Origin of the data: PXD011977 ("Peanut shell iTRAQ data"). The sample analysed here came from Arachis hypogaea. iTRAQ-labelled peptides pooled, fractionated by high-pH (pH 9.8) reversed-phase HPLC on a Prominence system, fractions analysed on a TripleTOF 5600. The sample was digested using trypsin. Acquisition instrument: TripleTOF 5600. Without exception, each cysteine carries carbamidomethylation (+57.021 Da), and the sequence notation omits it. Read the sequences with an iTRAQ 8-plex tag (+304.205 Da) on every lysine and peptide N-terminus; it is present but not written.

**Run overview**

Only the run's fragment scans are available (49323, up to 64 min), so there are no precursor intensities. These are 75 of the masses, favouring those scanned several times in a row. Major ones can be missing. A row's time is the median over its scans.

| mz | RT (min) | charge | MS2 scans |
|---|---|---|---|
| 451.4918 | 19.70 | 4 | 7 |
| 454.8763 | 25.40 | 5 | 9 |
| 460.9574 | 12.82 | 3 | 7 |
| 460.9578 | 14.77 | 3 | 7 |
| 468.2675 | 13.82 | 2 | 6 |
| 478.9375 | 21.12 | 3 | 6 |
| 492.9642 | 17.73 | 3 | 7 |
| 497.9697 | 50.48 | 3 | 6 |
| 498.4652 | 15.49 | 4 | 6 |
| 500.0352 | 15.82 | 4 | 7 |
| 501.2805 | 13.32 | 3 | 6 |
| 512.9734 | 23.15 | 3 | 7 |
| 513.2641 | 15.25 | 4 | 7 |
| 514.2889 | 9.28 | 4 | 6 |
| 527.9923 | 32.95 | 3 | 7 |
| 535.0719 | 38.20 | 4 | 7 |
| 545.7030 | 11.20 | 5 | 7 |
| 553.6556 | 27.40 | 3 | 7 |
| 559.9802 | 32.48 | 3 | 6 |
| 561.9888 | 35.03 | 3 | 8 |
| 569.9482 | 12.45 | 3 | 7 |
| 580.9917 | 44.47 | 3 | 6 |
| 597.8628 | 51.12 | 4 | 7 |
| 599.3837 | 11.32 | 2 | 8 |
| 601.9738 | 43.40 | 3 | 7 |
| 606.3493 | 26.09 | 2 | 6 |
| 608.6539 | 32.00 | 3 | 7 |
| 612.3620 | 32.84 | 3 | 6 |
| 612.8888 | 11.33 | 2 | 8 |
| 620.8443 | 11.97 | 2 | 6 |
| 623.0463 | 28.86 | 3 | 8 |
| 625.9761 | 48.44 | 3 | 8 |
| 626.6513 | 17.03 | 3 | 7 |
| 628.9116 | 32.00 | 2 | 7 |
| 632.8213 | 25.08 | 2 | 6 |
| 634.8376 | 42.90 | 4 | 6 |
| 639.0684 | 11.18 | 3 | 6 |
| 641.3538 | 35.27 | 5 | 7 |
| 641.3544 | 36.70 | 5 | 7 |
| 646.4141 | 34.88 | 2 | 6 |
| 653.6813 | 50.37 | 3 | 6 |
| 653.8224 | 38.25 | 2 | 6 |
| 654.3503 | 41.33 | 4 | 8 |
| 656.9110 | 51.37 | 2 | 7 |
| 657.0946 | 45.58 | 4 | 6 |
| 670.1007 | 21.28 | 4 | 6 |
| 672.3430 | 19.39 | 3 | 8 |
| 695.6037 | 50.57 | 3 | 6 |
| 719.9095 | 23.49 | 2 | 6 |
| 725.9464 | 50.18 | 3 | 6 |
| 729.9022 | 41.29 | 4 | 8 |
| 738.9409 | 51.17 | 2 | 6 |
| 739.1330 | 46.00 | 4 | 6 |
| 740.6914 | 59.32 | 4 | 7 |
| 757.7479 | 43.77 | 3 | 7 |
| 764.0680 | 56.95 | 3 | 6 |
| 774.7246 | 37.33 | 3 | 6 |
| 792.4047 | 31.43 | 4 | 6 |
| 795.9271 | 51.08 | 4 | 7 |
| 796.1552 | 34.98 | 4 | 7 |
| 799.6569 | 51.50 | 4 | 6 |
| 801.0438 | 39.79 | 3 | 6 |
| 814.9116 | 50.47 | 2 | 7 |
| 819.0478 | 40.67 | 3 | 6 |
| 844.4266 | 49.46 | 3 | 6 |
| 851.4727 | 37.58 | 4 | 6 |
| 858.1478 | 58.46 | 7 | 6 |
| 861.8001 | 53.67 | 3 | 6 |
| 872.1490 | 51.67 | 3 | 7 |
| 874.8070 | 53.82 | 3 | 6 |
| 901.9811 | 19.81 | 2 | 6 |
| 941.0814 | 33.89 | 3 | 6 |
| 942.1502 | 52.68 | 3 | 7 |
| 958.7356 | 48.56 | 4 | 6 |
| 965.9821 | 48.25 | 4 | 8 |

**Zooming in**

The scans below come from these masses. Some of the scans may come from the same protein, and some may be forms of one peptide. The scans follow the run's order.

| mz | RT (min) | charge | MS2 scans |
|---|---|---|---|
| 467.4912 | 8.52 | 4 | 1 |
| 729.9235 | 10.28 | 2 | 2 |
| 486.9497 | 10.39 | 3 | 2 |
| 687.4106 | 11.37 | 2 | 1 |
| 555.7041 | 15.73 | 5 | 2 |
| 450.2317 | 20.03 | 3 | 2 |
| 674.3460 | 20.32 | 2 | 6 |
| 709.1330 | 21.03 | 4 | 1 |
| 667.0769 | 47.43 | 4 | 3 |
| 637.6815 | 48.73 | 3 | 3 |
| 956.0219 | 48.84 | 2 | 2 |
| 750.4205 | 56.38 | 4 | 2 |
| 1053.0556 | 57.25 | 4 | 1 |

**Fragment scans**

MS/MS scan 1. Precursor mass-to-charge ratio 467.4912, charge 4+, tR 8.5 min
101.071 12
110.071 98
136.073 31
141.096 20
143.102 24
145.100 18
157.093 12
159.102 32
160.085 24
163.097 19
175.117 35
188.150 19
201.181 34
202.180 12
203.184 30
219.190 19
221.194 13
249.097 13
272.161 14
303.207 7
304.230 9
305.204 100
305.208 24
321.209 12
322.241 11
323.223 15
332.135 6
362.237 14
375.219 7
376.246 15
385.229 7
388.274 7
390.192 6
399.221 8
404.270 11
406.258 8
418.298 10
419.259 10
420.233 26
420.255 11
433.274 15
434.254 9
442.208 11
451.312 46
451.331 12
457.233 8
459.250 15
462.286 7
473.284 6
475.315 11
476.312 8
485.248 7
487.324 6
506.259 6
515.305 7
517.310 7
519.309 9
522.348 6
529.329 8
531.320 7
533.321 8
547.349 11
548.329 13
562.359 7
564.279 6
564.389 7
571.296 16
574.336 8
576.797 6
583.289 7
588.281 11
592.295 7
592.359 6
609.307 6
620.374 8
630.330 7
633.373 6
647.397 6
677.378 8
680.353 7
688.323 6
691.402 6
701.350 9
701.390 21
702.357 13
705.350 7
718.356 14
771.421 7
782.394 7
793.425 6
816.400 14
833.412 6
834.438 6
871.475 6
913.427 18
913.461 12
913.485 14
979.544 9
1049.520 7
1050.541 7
Proposed sequence: QGNNVHPDLEHFR - firm
Protein: PI31 proteasome regulator N-terminal domain-containing protein (Ahy_B02g060867, A0A445AJK6)
Marked peaks: 110.071 = imm. H; 175.117 = y1; 701.390 = y5; 433.274 = b1; 459.250 = y3; 816.400 = y6; 101.071 = imm. Q; 913.461 = y7; 588.281 = y4; 701.350 = b4-NH3; 457.233 = y7++

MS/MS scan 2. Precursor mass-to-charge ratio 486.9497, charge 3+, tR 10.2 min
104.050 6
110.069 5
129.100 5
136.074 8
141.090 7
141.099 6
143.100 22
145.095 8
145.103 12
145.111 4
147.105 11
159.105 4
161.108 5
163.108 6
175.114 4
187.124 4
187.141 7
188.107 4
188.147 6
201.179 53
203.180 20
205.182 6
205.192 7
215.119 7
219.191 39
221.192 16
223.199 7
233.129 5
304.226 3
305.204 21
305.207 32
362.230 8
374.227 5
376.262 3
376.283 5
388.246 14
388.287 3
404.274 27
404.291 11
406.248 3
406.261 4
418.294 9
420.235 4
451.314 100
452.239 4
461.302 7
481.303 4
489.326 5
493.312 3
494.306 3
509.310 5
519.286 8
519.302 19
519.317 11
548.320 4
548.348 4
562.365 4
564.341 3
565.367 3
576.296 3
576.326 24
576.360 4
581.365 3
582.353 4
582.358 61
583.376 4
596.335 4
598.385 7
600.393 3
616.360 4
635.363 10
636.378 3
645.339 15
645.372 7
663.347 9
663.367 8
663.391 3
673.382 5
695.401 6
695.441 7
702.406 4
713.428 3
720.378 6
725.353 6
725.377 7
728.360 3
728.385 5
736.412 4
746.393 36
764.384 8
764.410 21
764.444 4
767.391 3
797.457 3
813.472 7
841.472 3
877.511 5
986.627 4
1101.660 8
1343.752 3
Proposed sequence: VDGSTIMK - firm
Protein: 40S ribosomal protein S7 (Ahy_A05g023014, A0A445D2N6)
Marked peaks: 451.314 = y1; 582.358 = y2; 746.393 = b5-H2O; 404.274 = b1; 576.326 = b3; 764.410 = b5; 519.302 = b2; 645.339 = b4-H2O; 635.363 = a4; 519.286 = y7-H2O++; 663.367 = b4; 695.441 = y3; 877.511 = b6; 376.283 = a1; 736.412 = a5

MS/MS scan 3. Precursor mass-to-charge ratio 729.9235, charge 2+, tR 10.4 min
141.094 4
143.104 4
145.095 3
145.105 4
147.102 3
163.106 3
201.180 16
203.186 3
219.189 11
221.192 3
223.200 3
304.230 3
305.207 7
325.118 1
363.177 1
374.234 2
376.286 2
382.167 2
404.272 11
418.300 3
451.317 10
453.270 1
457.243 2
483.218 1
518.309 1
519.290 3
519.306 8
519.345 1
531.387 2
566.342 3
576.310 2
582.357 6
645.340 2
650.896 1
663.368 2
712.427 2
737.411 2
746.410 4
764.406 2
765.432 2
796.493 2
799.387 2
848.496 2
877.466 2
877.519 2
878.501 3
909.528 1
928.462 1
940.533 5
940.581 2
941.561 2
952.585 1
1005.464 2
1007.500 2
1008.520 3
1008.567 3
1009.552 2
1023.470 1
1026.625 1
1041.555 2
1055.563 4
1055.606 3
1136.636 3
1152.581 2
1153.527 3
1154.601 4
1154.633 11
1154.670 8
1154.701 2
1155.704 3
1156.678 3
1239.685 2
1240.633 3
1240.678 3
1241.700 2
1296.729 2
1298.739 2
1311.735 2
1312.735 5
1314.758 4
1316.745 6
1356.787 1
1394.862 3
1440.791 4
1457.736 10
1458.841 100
The same neutral mass as scan 2, in a different charge state and at about the same time. Recurring here: that scan's b2, b4, b5, y1 and y2.
Proposed sequence: VDGSTIMK - good
Protein: 40S ribosomal protein S7 (Ahy_A05g023014, A0A445D2N6)
Marked peaks: 1458.841 = p; 451.317 = y1; 519.306 = b2; 582.357 = y2; 940.533 = y6; 1055.563 = y7; 746.410 = b5-H2O; 519.290 = y7-H2O++; 1008.520 = b7; 663.368 = b4; 376.286 = a1; 764.406 = b5; 645.340 = b4-H2O; 796.493 = y4

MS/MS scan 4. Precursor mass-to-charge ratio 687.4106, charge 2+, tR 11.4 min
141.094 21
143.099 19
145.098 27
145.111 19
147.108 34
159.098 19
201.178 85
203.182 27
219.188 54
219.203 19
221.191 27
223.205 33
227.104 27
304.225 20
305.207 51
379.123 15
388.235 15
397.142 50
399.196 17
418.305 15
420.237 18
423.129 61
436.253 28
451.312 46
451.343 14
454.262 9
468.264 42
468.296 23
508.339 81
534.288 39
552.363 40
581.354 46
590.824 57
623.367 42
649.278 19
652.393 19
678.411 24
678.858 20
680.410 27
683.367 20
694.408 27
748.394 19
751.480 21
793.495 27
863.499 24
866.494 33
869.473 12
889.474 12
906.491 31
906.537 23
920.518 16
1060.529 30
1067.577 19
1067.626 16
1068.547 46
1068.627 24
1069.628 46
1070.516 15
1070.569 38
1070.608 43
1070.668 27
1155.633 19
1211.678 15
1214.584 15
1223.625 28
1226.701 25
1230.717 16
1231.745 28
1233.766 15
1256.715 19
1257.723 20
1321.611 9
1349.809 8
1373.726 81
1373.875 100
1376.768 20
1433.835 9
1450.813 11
Proposed sequence: YLVAN(deam)GK - firm
Protein: Peptidase S9 prolyl oligopeptidase catalytic domain-containing protein (Ahy_B01g052354, A0A445APC2)
Marked peaks: 508.339 = y2; 581.354 = b2; 451.312 = y1; 623.367 = y3; 866.494 = b5; 906.491 = b6-NH3; 694.408 = y4; 678.411 = p-H2O++; 751.480 = b4

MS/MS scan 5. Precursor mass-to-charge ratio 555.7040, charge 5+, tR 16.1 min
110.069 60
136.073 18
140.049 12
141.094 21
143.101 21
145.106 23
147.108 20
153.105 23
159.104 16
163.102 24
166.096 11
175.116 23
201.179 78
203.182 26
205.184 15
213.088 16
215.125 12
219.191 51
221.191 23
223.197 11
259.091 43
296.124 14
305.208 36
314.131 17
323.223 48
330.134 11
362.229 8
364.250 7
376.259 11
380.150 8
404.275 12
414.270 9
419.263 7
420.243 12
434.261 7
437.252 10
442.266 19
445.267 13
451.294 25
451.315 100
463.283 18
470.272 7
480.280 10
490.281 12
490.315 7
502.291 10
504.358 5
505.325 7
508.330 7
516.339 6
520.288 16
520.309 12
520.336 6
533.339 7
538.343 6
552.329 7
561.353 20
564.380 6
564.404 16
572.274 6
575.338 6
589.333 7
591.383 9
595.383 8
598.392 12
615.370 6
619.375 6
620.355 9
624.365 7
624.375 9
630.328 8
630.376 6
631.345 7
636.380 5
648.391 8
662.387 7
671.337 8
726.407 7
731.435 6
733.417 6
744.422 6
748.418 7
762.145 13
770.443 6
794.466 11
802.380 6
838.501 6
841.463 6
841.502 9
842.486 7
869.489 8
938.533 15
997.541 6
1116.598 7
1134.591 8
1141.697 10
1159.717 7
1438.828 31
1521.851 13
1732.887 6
Proposed sequence: not identified

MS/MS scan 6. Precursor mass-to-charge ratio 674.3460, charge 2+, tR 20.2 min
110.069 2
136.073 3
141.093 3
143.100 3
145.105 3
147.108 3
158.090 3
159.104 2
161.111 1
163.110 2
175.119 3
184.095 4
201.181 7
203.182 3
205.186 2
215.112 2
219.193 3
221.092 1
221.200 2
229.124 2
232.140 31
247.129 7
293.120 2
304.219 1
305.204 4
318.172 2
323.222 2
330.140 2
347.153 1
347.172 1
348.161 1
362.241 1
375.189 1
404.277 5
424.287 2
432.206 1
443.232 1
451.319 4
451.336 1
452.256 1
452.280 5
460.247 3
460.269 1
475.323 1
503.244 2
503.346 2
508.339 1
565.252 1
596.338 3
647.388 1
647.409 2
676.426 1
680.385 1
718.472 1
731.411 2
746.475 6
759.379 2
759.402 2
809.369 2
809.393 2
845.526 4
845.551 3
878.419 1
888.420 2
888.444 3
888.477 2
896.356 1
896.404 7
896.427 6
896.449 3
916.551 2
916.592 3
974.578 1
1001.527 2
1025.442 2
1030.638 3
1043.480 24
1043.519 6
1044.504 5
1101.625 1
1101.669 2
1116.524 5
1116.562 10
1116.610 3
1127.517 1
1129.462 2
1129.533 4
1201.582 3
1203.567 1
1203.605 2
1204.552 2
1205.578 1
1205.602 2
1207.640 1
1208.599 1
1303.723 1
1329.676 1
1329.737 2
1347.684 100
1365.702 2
Proposed sequence: FSGYELDGR - firm
Protein: RRM domain-containing protein (Ahy_B01g054087, A0A445AT93)
Marked peaks: 1347.684 = p; 232.140 = y2; 1116.562 = b7; 896.404 = y8; 452.280 = b1; 136.073 = imm. Y; 175.119 = y1; 888.444 = b5; 460.247 = y4; 158.090 = y1-NH3; 596.338 = b3; 215.112 = y2-NH3; 759.402 = b4; 809.369 = y7; 424.287 = a1; 330.140 = y3-NH3; 1001.527 = b6; 443.232 = y4-NH3; 347.172 = y3

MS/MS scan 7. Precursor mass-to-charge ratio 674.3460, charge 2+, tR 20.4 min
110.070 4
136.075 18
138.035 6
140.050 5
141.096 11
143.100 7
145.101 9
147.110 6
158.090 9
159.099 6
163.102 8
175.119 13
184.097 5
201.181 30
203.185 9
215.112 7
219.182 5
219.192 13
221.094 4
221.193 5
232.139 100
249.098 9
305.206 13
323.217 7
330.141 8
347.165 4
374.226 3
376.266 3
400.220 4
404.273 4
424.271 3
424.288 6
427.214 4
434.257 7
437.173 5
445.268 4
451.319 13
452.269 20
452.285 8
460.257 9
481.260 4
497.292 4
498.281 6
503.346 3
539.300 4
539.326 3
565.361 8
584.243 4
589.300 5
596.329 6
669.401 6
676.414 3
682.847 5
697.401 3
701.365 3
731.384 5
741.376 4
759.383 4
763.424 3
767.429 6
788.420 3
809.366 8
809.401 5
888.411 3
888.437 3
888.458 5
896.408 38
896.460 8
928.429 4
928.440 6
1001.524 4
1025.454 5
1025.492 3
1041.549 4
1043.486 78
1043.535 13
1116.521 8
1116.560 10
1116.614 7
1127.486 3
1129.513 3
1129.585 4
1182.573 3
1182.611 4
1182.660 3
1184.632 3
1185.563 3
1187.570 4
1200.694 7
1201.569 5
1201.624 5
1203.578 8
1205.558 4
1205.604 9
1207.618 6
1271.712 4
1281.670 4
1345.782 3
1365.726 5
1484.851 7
Same precursor as scan 6 and at about the same time. The peaks in common include scan 6's b6, b7, y1, y2, y3, y4, y7 and y8.
Proposed sequence: FSGYELDGR - firm
Protein: RRM domain-containing protein (Ahy_B01g054087, A0A445AT93)
Marked peaks: 232.139 = y2; 896.408 = y8; 136.075 = imm. Y; 175.119 = y1; 1116.560 = b7; 460.257 = y4; 158.090 = y1-NH3; 809.366 = y7; 330.141 = y3-NH3; 452.285 = b1; 215.112 = y2-NH3; 424.288 = a1; 596.329 = b3; 589.300 = y5; 1001.524 = b6; 347.165 = y3; 741.376 = b4-H2O; 759.383 = b4; 888.437 = b5

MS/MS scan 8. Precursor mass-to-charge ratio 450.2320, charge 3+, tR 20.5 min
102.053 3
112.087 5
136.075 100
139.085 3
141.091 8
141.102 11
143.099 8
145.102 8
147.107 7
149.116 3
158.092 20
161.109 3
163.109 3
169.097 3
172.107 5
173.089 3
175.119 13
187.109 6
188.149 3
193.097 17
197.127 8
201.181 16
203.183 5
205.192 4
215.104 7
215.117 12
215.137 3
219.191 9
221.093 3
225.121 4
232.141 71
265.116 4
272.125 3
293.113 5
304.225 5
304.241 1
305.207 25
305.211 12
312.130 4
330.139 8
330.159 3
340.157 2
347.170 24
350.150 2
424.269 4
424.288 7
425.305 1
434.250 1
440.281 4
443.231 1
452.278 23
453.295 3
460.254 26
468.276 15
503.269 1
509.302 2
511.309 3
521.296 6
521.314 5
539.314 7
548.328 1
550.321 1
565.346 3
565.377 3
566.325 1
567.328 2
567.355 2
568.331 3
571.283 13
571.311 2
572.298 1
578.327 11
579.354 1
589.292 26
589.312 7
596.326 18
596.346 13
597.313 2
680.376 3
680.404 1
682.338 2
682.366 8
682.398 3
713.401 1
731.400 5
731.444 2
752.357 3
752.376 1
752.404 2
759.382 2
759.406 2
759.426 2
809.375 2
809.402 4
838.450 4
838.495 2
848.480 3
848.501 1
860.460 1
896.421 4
Proposed sequence: FSGYELDGR picked at isotope +1 - firm
Protein: RRM domain-containing protein (Ahy_B01g054087, A0A445AT93)
Marked peaks: 136.075 = imm. Y; 232.141 = y2; 460.254 = y4; 589.292 = y5; 347.170 = y3; 452.278 = b1; 158.092 = y1-NH3; 596.326 = b3; 193.097 = internal GY-CO; 175.119 = y1; 571.283 = y5-H2O; 305.211 = tag ion; 215.117 = y2-NH3; 578.327 = b3-H2O; 330.139 = y3-NH3; 539.314 = b2; 424.288 = a1; 521.296 = b2-H2O; 731.400 = a4; 293.113 = internal YE; 112.087 = imm. R-NH3; 265.116 = internal YE-CO; 896.421 = y8; 752.357 = y6; 221.093 = internal GY; 511.309 = a2; 568.331 = a3; 809.375 = y7; 759.406 = b4; 443.231 = y4-NH3

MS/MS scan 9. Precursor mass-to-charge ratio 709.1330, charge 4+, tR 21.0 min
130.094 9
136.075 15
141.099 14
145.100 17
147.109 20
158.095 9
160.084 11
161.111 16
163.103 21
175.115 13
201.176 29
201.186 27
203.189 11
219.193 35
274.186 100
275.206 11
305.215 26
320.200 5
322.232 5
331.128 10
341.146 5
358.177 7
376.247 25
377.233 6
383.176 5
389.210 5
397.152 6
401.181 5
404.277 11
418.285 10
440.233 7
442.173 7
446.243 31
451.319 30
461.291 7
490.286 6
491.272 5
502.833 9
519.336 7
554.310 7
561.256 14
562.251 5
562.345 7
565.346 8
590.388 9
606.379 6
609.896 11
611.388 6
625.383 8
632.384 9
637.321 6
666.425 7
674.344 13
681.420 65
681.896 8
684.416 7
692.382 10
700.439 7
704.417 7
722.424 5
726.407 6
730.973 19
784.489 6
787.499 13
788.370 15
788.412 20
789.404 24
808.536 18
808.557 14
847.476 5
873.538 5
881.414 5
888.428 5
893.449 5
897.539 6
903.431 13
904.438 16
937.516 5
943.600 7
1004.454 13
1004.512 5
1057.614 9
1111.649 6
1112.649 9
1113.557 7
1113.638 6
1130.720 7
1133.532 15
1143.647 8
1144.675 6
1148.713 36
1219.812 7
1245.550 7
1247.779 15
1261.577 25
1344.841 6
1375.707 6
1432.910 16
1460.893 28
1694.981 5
Proposed sequence: AKPVSGVNVLQETNNIDGDVR - good
Protein: Alpha-1,3-mannosyl-glycoprotein 2-beta-N-acetylglucosaminyltransferase (Ahy_A01g004703, A0A445EWX8)
Marked peaks: 274.186 = y2; 681.420 = b8++; 1148.713 = b6; 446.243 = y4; 1460.893 = b9; 376.247 = b1; 788.370 = y7; 1247.779 = b7; 561.256 = y5; 808.557 = b2; 175.115 = y1; 674.344 = y6; 787.499 = b10++; 502.833 = b4++; 158.095 = y1-NH3; 1130.720 = b6-H2O; 1004.512 = y19-H2O++; 389.210 = y3; 722.424 = b9-NH3++

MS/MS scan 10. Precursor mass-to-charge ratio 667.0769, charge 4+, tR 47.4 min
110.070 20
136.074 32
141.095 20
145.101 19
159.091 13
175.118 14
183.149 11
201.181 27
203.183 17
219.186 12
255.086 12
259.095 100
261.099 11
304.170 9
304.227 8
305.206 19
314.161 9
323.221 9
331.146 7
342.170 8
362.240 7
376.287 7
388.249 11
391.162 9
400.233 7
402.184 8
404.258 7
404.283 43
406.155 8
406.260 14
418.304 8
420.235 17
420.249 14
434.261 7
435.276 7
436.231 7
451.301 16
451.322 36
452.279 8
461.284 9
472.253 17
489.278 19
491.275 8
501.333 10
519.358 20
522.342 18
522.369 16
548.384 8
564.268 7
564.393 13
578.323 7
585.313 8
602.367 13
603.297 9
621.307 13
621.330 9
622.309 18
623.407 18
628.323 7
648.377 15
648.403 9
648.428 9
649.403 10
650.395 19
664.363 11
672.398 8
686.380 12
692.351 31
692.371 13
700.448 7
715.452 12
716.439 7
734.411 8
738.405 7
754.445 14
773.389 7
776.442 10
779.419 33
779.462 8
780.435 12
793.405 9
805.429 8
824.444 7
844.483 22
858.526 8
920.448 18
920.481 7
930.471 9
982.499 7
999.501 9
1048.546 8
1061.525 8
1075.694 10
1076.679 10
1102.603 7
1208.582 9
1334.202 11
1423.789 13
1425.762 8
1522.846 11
Proposed sequence: DGSGAIDYEEFEYMMTAK - firm
Protein: EF-hand domain-containing protein (Ahy_B05g079554, A0A444ZA60)
Marked peaks: 451.322 = y1; 136.074 = imm. Y; 692.351 = b5; 920.448 = b7; 623.407 = y3; 420.235 = b1; 754.445 = y4; 621.307 = b4; 603.297 = b4-H2O; 1048.546 = y6; 805.429 = b6

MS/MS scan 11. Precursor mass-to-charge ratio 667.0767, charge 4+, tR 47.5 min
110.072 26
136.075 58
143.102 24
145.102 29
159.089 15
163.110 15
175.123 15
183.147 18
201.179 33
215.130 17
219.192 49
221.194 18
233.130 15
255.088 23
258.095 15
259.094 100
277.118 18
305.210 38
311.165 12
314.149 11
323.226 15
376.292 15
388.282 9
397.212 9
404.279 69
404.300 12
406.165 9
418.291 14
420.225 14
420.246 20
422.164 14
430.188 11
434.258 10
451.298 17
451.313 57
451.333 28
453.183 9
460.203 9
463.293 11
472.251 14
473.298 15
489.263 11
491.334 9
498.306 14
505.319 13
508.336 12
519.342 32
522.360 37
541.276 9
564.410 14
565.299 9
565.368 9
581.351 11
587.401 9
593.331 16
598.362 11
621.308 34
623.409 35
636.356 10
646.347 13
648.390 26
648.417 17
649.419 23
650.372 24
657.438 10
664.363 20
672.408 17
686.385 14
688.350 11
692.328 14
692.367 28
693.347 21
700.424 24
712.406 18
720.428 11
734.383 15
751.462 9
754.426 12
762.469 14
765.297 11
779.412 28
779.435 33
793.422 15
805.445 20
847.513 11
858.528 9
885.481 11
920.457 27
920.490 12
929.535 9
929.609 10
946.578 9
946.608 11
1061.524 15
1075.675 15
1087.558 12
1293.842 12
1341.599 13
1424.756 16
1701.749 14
Same precursor as scan 10 and at about the same time. Shared peaks include that scan's b1, b4, b6, b7, y1 and y3.
Proposed sequence: DGSGAIDYEEFEYMMTAK - firm
Protein: EF-hand domain-containing protein (Ahy_B05g079554, A0A444ZA60)
Marked peaks: 136.075 = imm. Y; 451.313 = y1; 305.210 = tag ion; 522.360 = y2; 623.409 = y3; 621.308 = b4; 920.457 = b7; 805.445 = b6; 420.246 = b1; 1341.599 = b10; 505.319 = y2-NH3; 885.481 = y5

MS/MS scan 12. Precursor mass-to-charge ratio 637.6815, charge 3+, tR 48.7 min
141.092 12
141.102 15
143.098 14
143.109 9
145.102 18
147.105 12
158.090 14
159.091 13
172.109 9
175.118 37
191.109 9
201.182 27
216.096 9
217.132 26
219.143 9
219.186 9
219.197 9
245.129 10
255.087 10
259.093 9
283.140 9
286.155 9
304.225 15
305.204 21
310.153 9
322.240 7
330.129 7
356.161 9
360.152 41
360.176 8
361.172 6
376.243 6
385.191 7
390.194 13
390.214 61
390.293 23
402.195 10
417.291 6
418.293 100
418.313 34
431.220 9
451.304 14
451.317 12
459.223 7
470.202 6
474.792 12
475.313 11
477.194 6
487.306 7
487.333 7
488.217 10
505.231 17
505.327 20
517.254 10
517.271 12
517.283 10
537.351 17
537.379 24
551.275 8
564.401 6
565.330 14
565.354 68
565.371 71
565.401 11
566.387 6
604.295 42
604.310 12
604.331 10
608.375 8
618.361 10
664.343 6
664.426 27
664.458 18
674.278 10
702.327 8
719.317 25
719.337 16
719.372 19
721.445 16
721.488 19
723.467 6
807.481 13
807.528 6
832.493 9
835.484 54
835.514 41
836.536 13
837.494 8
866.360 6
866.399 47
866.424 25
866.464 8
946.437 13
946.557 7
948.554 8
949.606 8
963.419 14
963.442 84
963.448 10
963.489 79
Proposed sequence: LFVGNLPFDVDSQR - firm
Protein: RRM domain-containing protein (Ahy_B01g054087, A0A445AT93)
Marked peaks: 418.293 = b1; 565.371 = b2; 390.214 = y3; 835.484 = b5; 866.399 = y7; 360.152 = internal PFD; 175.118 = y1; 664.426 = b3; 537.379 = a2; 505.231 = y4; 719.337 = y6; 721.445 = b4; 158.090 = y1-NH3; 946.437 = y8-NH3; 604.310 = y5; 488.217 = y4-NH3; 963.448 = y8; 286.155 = y2-NH3; 360.176 = y6++; 330.129 = internal DVD; 459.223 = internal PFDV; 477.194 = internal FDVD

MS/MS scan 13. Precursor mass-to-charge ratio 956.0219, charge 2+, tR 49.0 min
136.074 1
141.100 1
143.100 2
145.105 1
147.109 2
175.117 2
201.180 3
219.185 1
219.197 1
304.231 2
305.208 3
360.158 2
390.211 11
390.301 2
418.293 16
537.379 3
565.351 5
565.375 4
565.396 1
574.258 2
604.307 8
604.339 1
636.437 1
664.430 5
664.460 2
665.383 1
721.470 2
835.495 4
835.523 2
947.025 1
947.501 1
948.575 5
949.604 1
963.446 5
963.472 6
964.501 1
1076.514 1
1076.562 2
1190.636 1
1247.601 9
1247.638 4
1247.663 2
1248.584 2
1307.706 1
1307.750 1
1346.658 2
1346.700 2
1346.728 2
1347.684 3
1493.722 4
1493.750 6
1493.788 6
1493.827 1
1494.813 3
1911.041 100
Same neutral mass as scan 12, in a different charge state and at about the same time. Shared peaks include scan 12's b1, b2, b3, b5, y1, y3, y5 and y8.
Proposed sequence: LFVGNLPFDVDSQR - firm
Protein: RRM domain-containing protein (Ahy_B01g054087, A0A445AT93)
Marked peaks: 418.293 = b1; 390.211 = y3; 1247.601 = y11; 604.307 = y5; 1493.750 = y13; 664.430 = b3; 948.575 = b6; 963.446 = y8; 565.375 = b2; 835.495 = b5; 537.379 = a2; 390.301 = a1; 175.117 = y1; 1346.658 = y12; 947.501 = p-NH3++; 636.437 = a3; 947.025 = p-H2O++; 1307.750 = b9

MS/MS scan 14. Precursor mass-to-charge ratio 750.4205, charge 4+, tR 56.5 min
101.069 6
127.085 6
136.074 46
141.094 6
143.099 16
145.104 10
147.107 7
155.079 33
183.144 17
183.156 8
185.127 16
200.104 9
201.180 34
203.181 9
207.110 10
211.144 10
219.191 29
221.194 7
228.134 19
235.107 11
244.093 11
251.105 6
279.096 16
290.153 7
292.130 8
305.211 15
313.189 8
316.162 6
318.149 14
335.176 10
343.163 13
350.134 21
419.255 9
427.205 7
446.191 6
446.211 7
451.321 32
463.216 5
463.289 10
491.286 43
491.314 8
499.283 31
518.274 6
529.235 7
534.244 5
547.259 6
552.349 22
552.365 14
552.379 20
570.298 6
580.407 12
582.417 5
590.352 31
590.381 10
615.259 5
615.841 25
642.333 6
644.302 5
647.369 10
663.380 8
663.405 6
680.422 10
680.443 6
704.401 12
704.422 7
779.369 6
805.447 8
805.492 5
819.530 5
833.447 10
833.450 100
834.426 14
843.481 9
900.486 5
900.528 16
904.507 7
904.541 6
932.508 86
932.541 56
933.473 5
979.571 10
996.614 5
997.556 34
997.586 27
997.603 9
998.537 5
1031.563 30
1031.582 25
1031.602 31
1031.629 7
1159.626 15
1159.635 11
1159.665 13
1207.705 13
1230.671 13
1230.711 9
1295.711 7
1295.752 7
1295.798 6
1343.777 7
Proposed sequence: WVGGEVVQALAYDVPIPGYQTK - firm
Protein: Alpha-1,4 glucan phosphorylase (Ahy_B01g051884, A0A445AN05)
Marked peaks: 932.508 = b6; 136.074 = imm. Y; 491.286 = b1; 997.556 = y6; 451.321 = y1; 590.352 = b2; 499.283 = y6++; 1031.582 = b7; 350.134 = internal AYD; 305.211 = tag ion; 552.365 = y2; 1207.705 = y8; 343.163 = internal VGGE; 1230.671 = b9; 704.401 = b4; 244.093 = internal GGE; 1159.635 = b8; 463.289 = a1; 680.422 = y3; 833.447 = b5; 843.481 = y4; 805.447 = a5; 1343.777 = b10; 663.405 = y3-NH3; 463.216 = internal LAYD

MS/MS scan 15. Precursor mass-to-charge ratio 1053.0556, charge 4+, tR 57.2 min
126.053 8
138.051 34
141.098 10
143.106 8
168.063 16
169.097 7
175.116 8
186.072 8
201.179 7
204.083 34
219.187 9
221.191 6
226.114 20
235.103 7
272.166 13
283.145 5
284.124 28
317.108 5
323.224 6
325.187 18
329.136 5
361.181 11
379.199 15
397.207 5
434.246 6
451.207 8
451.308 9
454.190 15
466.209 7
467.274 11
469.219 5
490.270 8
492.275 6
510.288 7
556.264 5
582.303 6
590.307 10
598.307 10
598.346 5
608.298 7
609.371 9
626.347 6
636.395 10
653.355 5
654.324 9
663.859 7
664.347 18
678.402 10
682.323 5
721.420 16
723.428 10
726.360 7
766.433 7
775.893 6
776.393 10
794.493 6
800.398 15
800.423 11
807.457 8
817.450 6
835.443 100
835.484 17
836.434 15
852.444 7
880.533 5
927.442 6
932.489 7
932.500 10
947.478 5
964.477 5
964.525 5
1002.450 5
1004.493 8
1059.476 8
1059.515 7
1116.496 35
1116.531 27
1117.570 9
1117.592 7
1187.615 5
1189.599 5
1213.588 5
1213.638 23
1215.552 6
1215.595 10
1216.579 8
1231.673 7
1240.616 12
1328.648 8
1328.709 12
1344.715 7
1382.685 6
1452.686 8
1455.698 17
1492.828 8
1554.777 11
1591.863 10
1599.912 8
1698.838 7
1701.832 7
Proposed sequence: ESSLNPPTTIVSIALGSNDVQEPQVLVGGSDFYAFPR - good
Protein: Peptidase S9 prolyl oligopeptidase catalytic domain-containing protein (Ahy_B01g052354, A0A445APC2)
Marked peaks: 835.443 = b5; 1116.496 = y10; 1213.638 = b9-H2O; 800.398 = y6; 272.166 = y2; 590.307 = b3-H2O; 932.500 = b6; 175.116 = y1; 490.270 = y4; 1328.648 = y12; 1059.476 = y9; 510.288 = internal PPTTI; 608.298 = y11++; 1344.715 = b10; 1215.552 = y11; 434.246 = b1; 1002.450 = y8; 317.108 = internal SND

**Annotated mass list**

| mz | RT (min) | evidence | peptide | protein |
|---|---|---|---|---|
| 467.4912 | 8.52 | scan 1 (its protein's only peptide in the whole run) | QGNNVHPDLEHFR | PI31 proteasome regulator N-terminal domain-containing protein (A0A445AJK6) (rests on one peptide) |
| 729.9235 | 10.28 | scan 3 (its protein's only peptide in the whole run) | VDGSTIMK | 40S ribosomal protein S7 (A0A445D2N6) (rests on one peptide) |
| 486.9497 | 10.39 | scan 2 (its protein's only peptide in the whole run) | VDGSTIMK | 40S ribosomal protein S7 (A0A445D2N6) (rests on one peptide) |
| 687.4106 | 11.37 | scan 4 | YLVAN(deam)GK | Peptidase S9 prolyl oligopeptidase catalytic domain-containing protein (A0A445APC2) |
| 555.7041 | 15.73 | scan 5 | unlabelled | - |
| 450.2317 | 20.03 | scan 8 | FSGYELDGR picked at isotope +1 | RRM domain-containing protein (A0A445AT93) |
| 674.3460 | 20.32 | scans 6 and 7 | FSGYELDGR | RRM domain-containing protein (A0A445AT93) |
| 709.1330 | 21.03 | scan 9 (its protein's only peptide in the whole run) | AKPVSGVNVLQETNNIDGDVR | Alpha-1,3-mannosyl-glycoprotein 2-beta-N-acetylglucosaminyltransferase (A0A445EWX8) (rests on one peptide) |
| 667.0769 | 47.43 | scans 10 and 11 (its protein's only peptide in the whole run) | DGSGAIDYEEFEYMMTAK | EF-hand domain-containing protein (A0A444ZA60) (rests on one peptide) |
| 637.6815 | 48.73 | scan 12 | LFVGNLPFDVDSQR | RRM domain-containing protein (A0A445AT93) |
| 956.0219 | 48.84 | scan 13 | LFVGNLPFDVDSQR | RRM domain-containing protein (A0A445AT93) |
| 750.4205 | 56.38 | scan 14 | WVGGEVVQALAYDVPIPGYQTK | Alpha-1,4 glucan phosphorylase (A0A445AN05) |
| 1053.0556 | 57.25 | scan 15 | ESSLNPPTTIVSIALGSNDVQEPQVLVGGSDFYAFPR | Peptidase S9 prolyl oligopeptidase catalytic domain-containing protein (A0A445APC2) |

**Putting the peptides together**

- Scans 4 and 15: 2 peptides of Peptidase S9 prolyl oligopeptidase catalytic domain-containing protein (Ahy_B01g052354, A0A445APC2). These scans cover residues 222-258 and 601-607 of its 770 residues.
- Scans 6, 7, 8, 12 and 13: 2 peptides of RRM domain-containing protein (Ahy_B01g054087, A0A445AT93). These scans cover residues 139-152 and 198-206 of its 315 residues.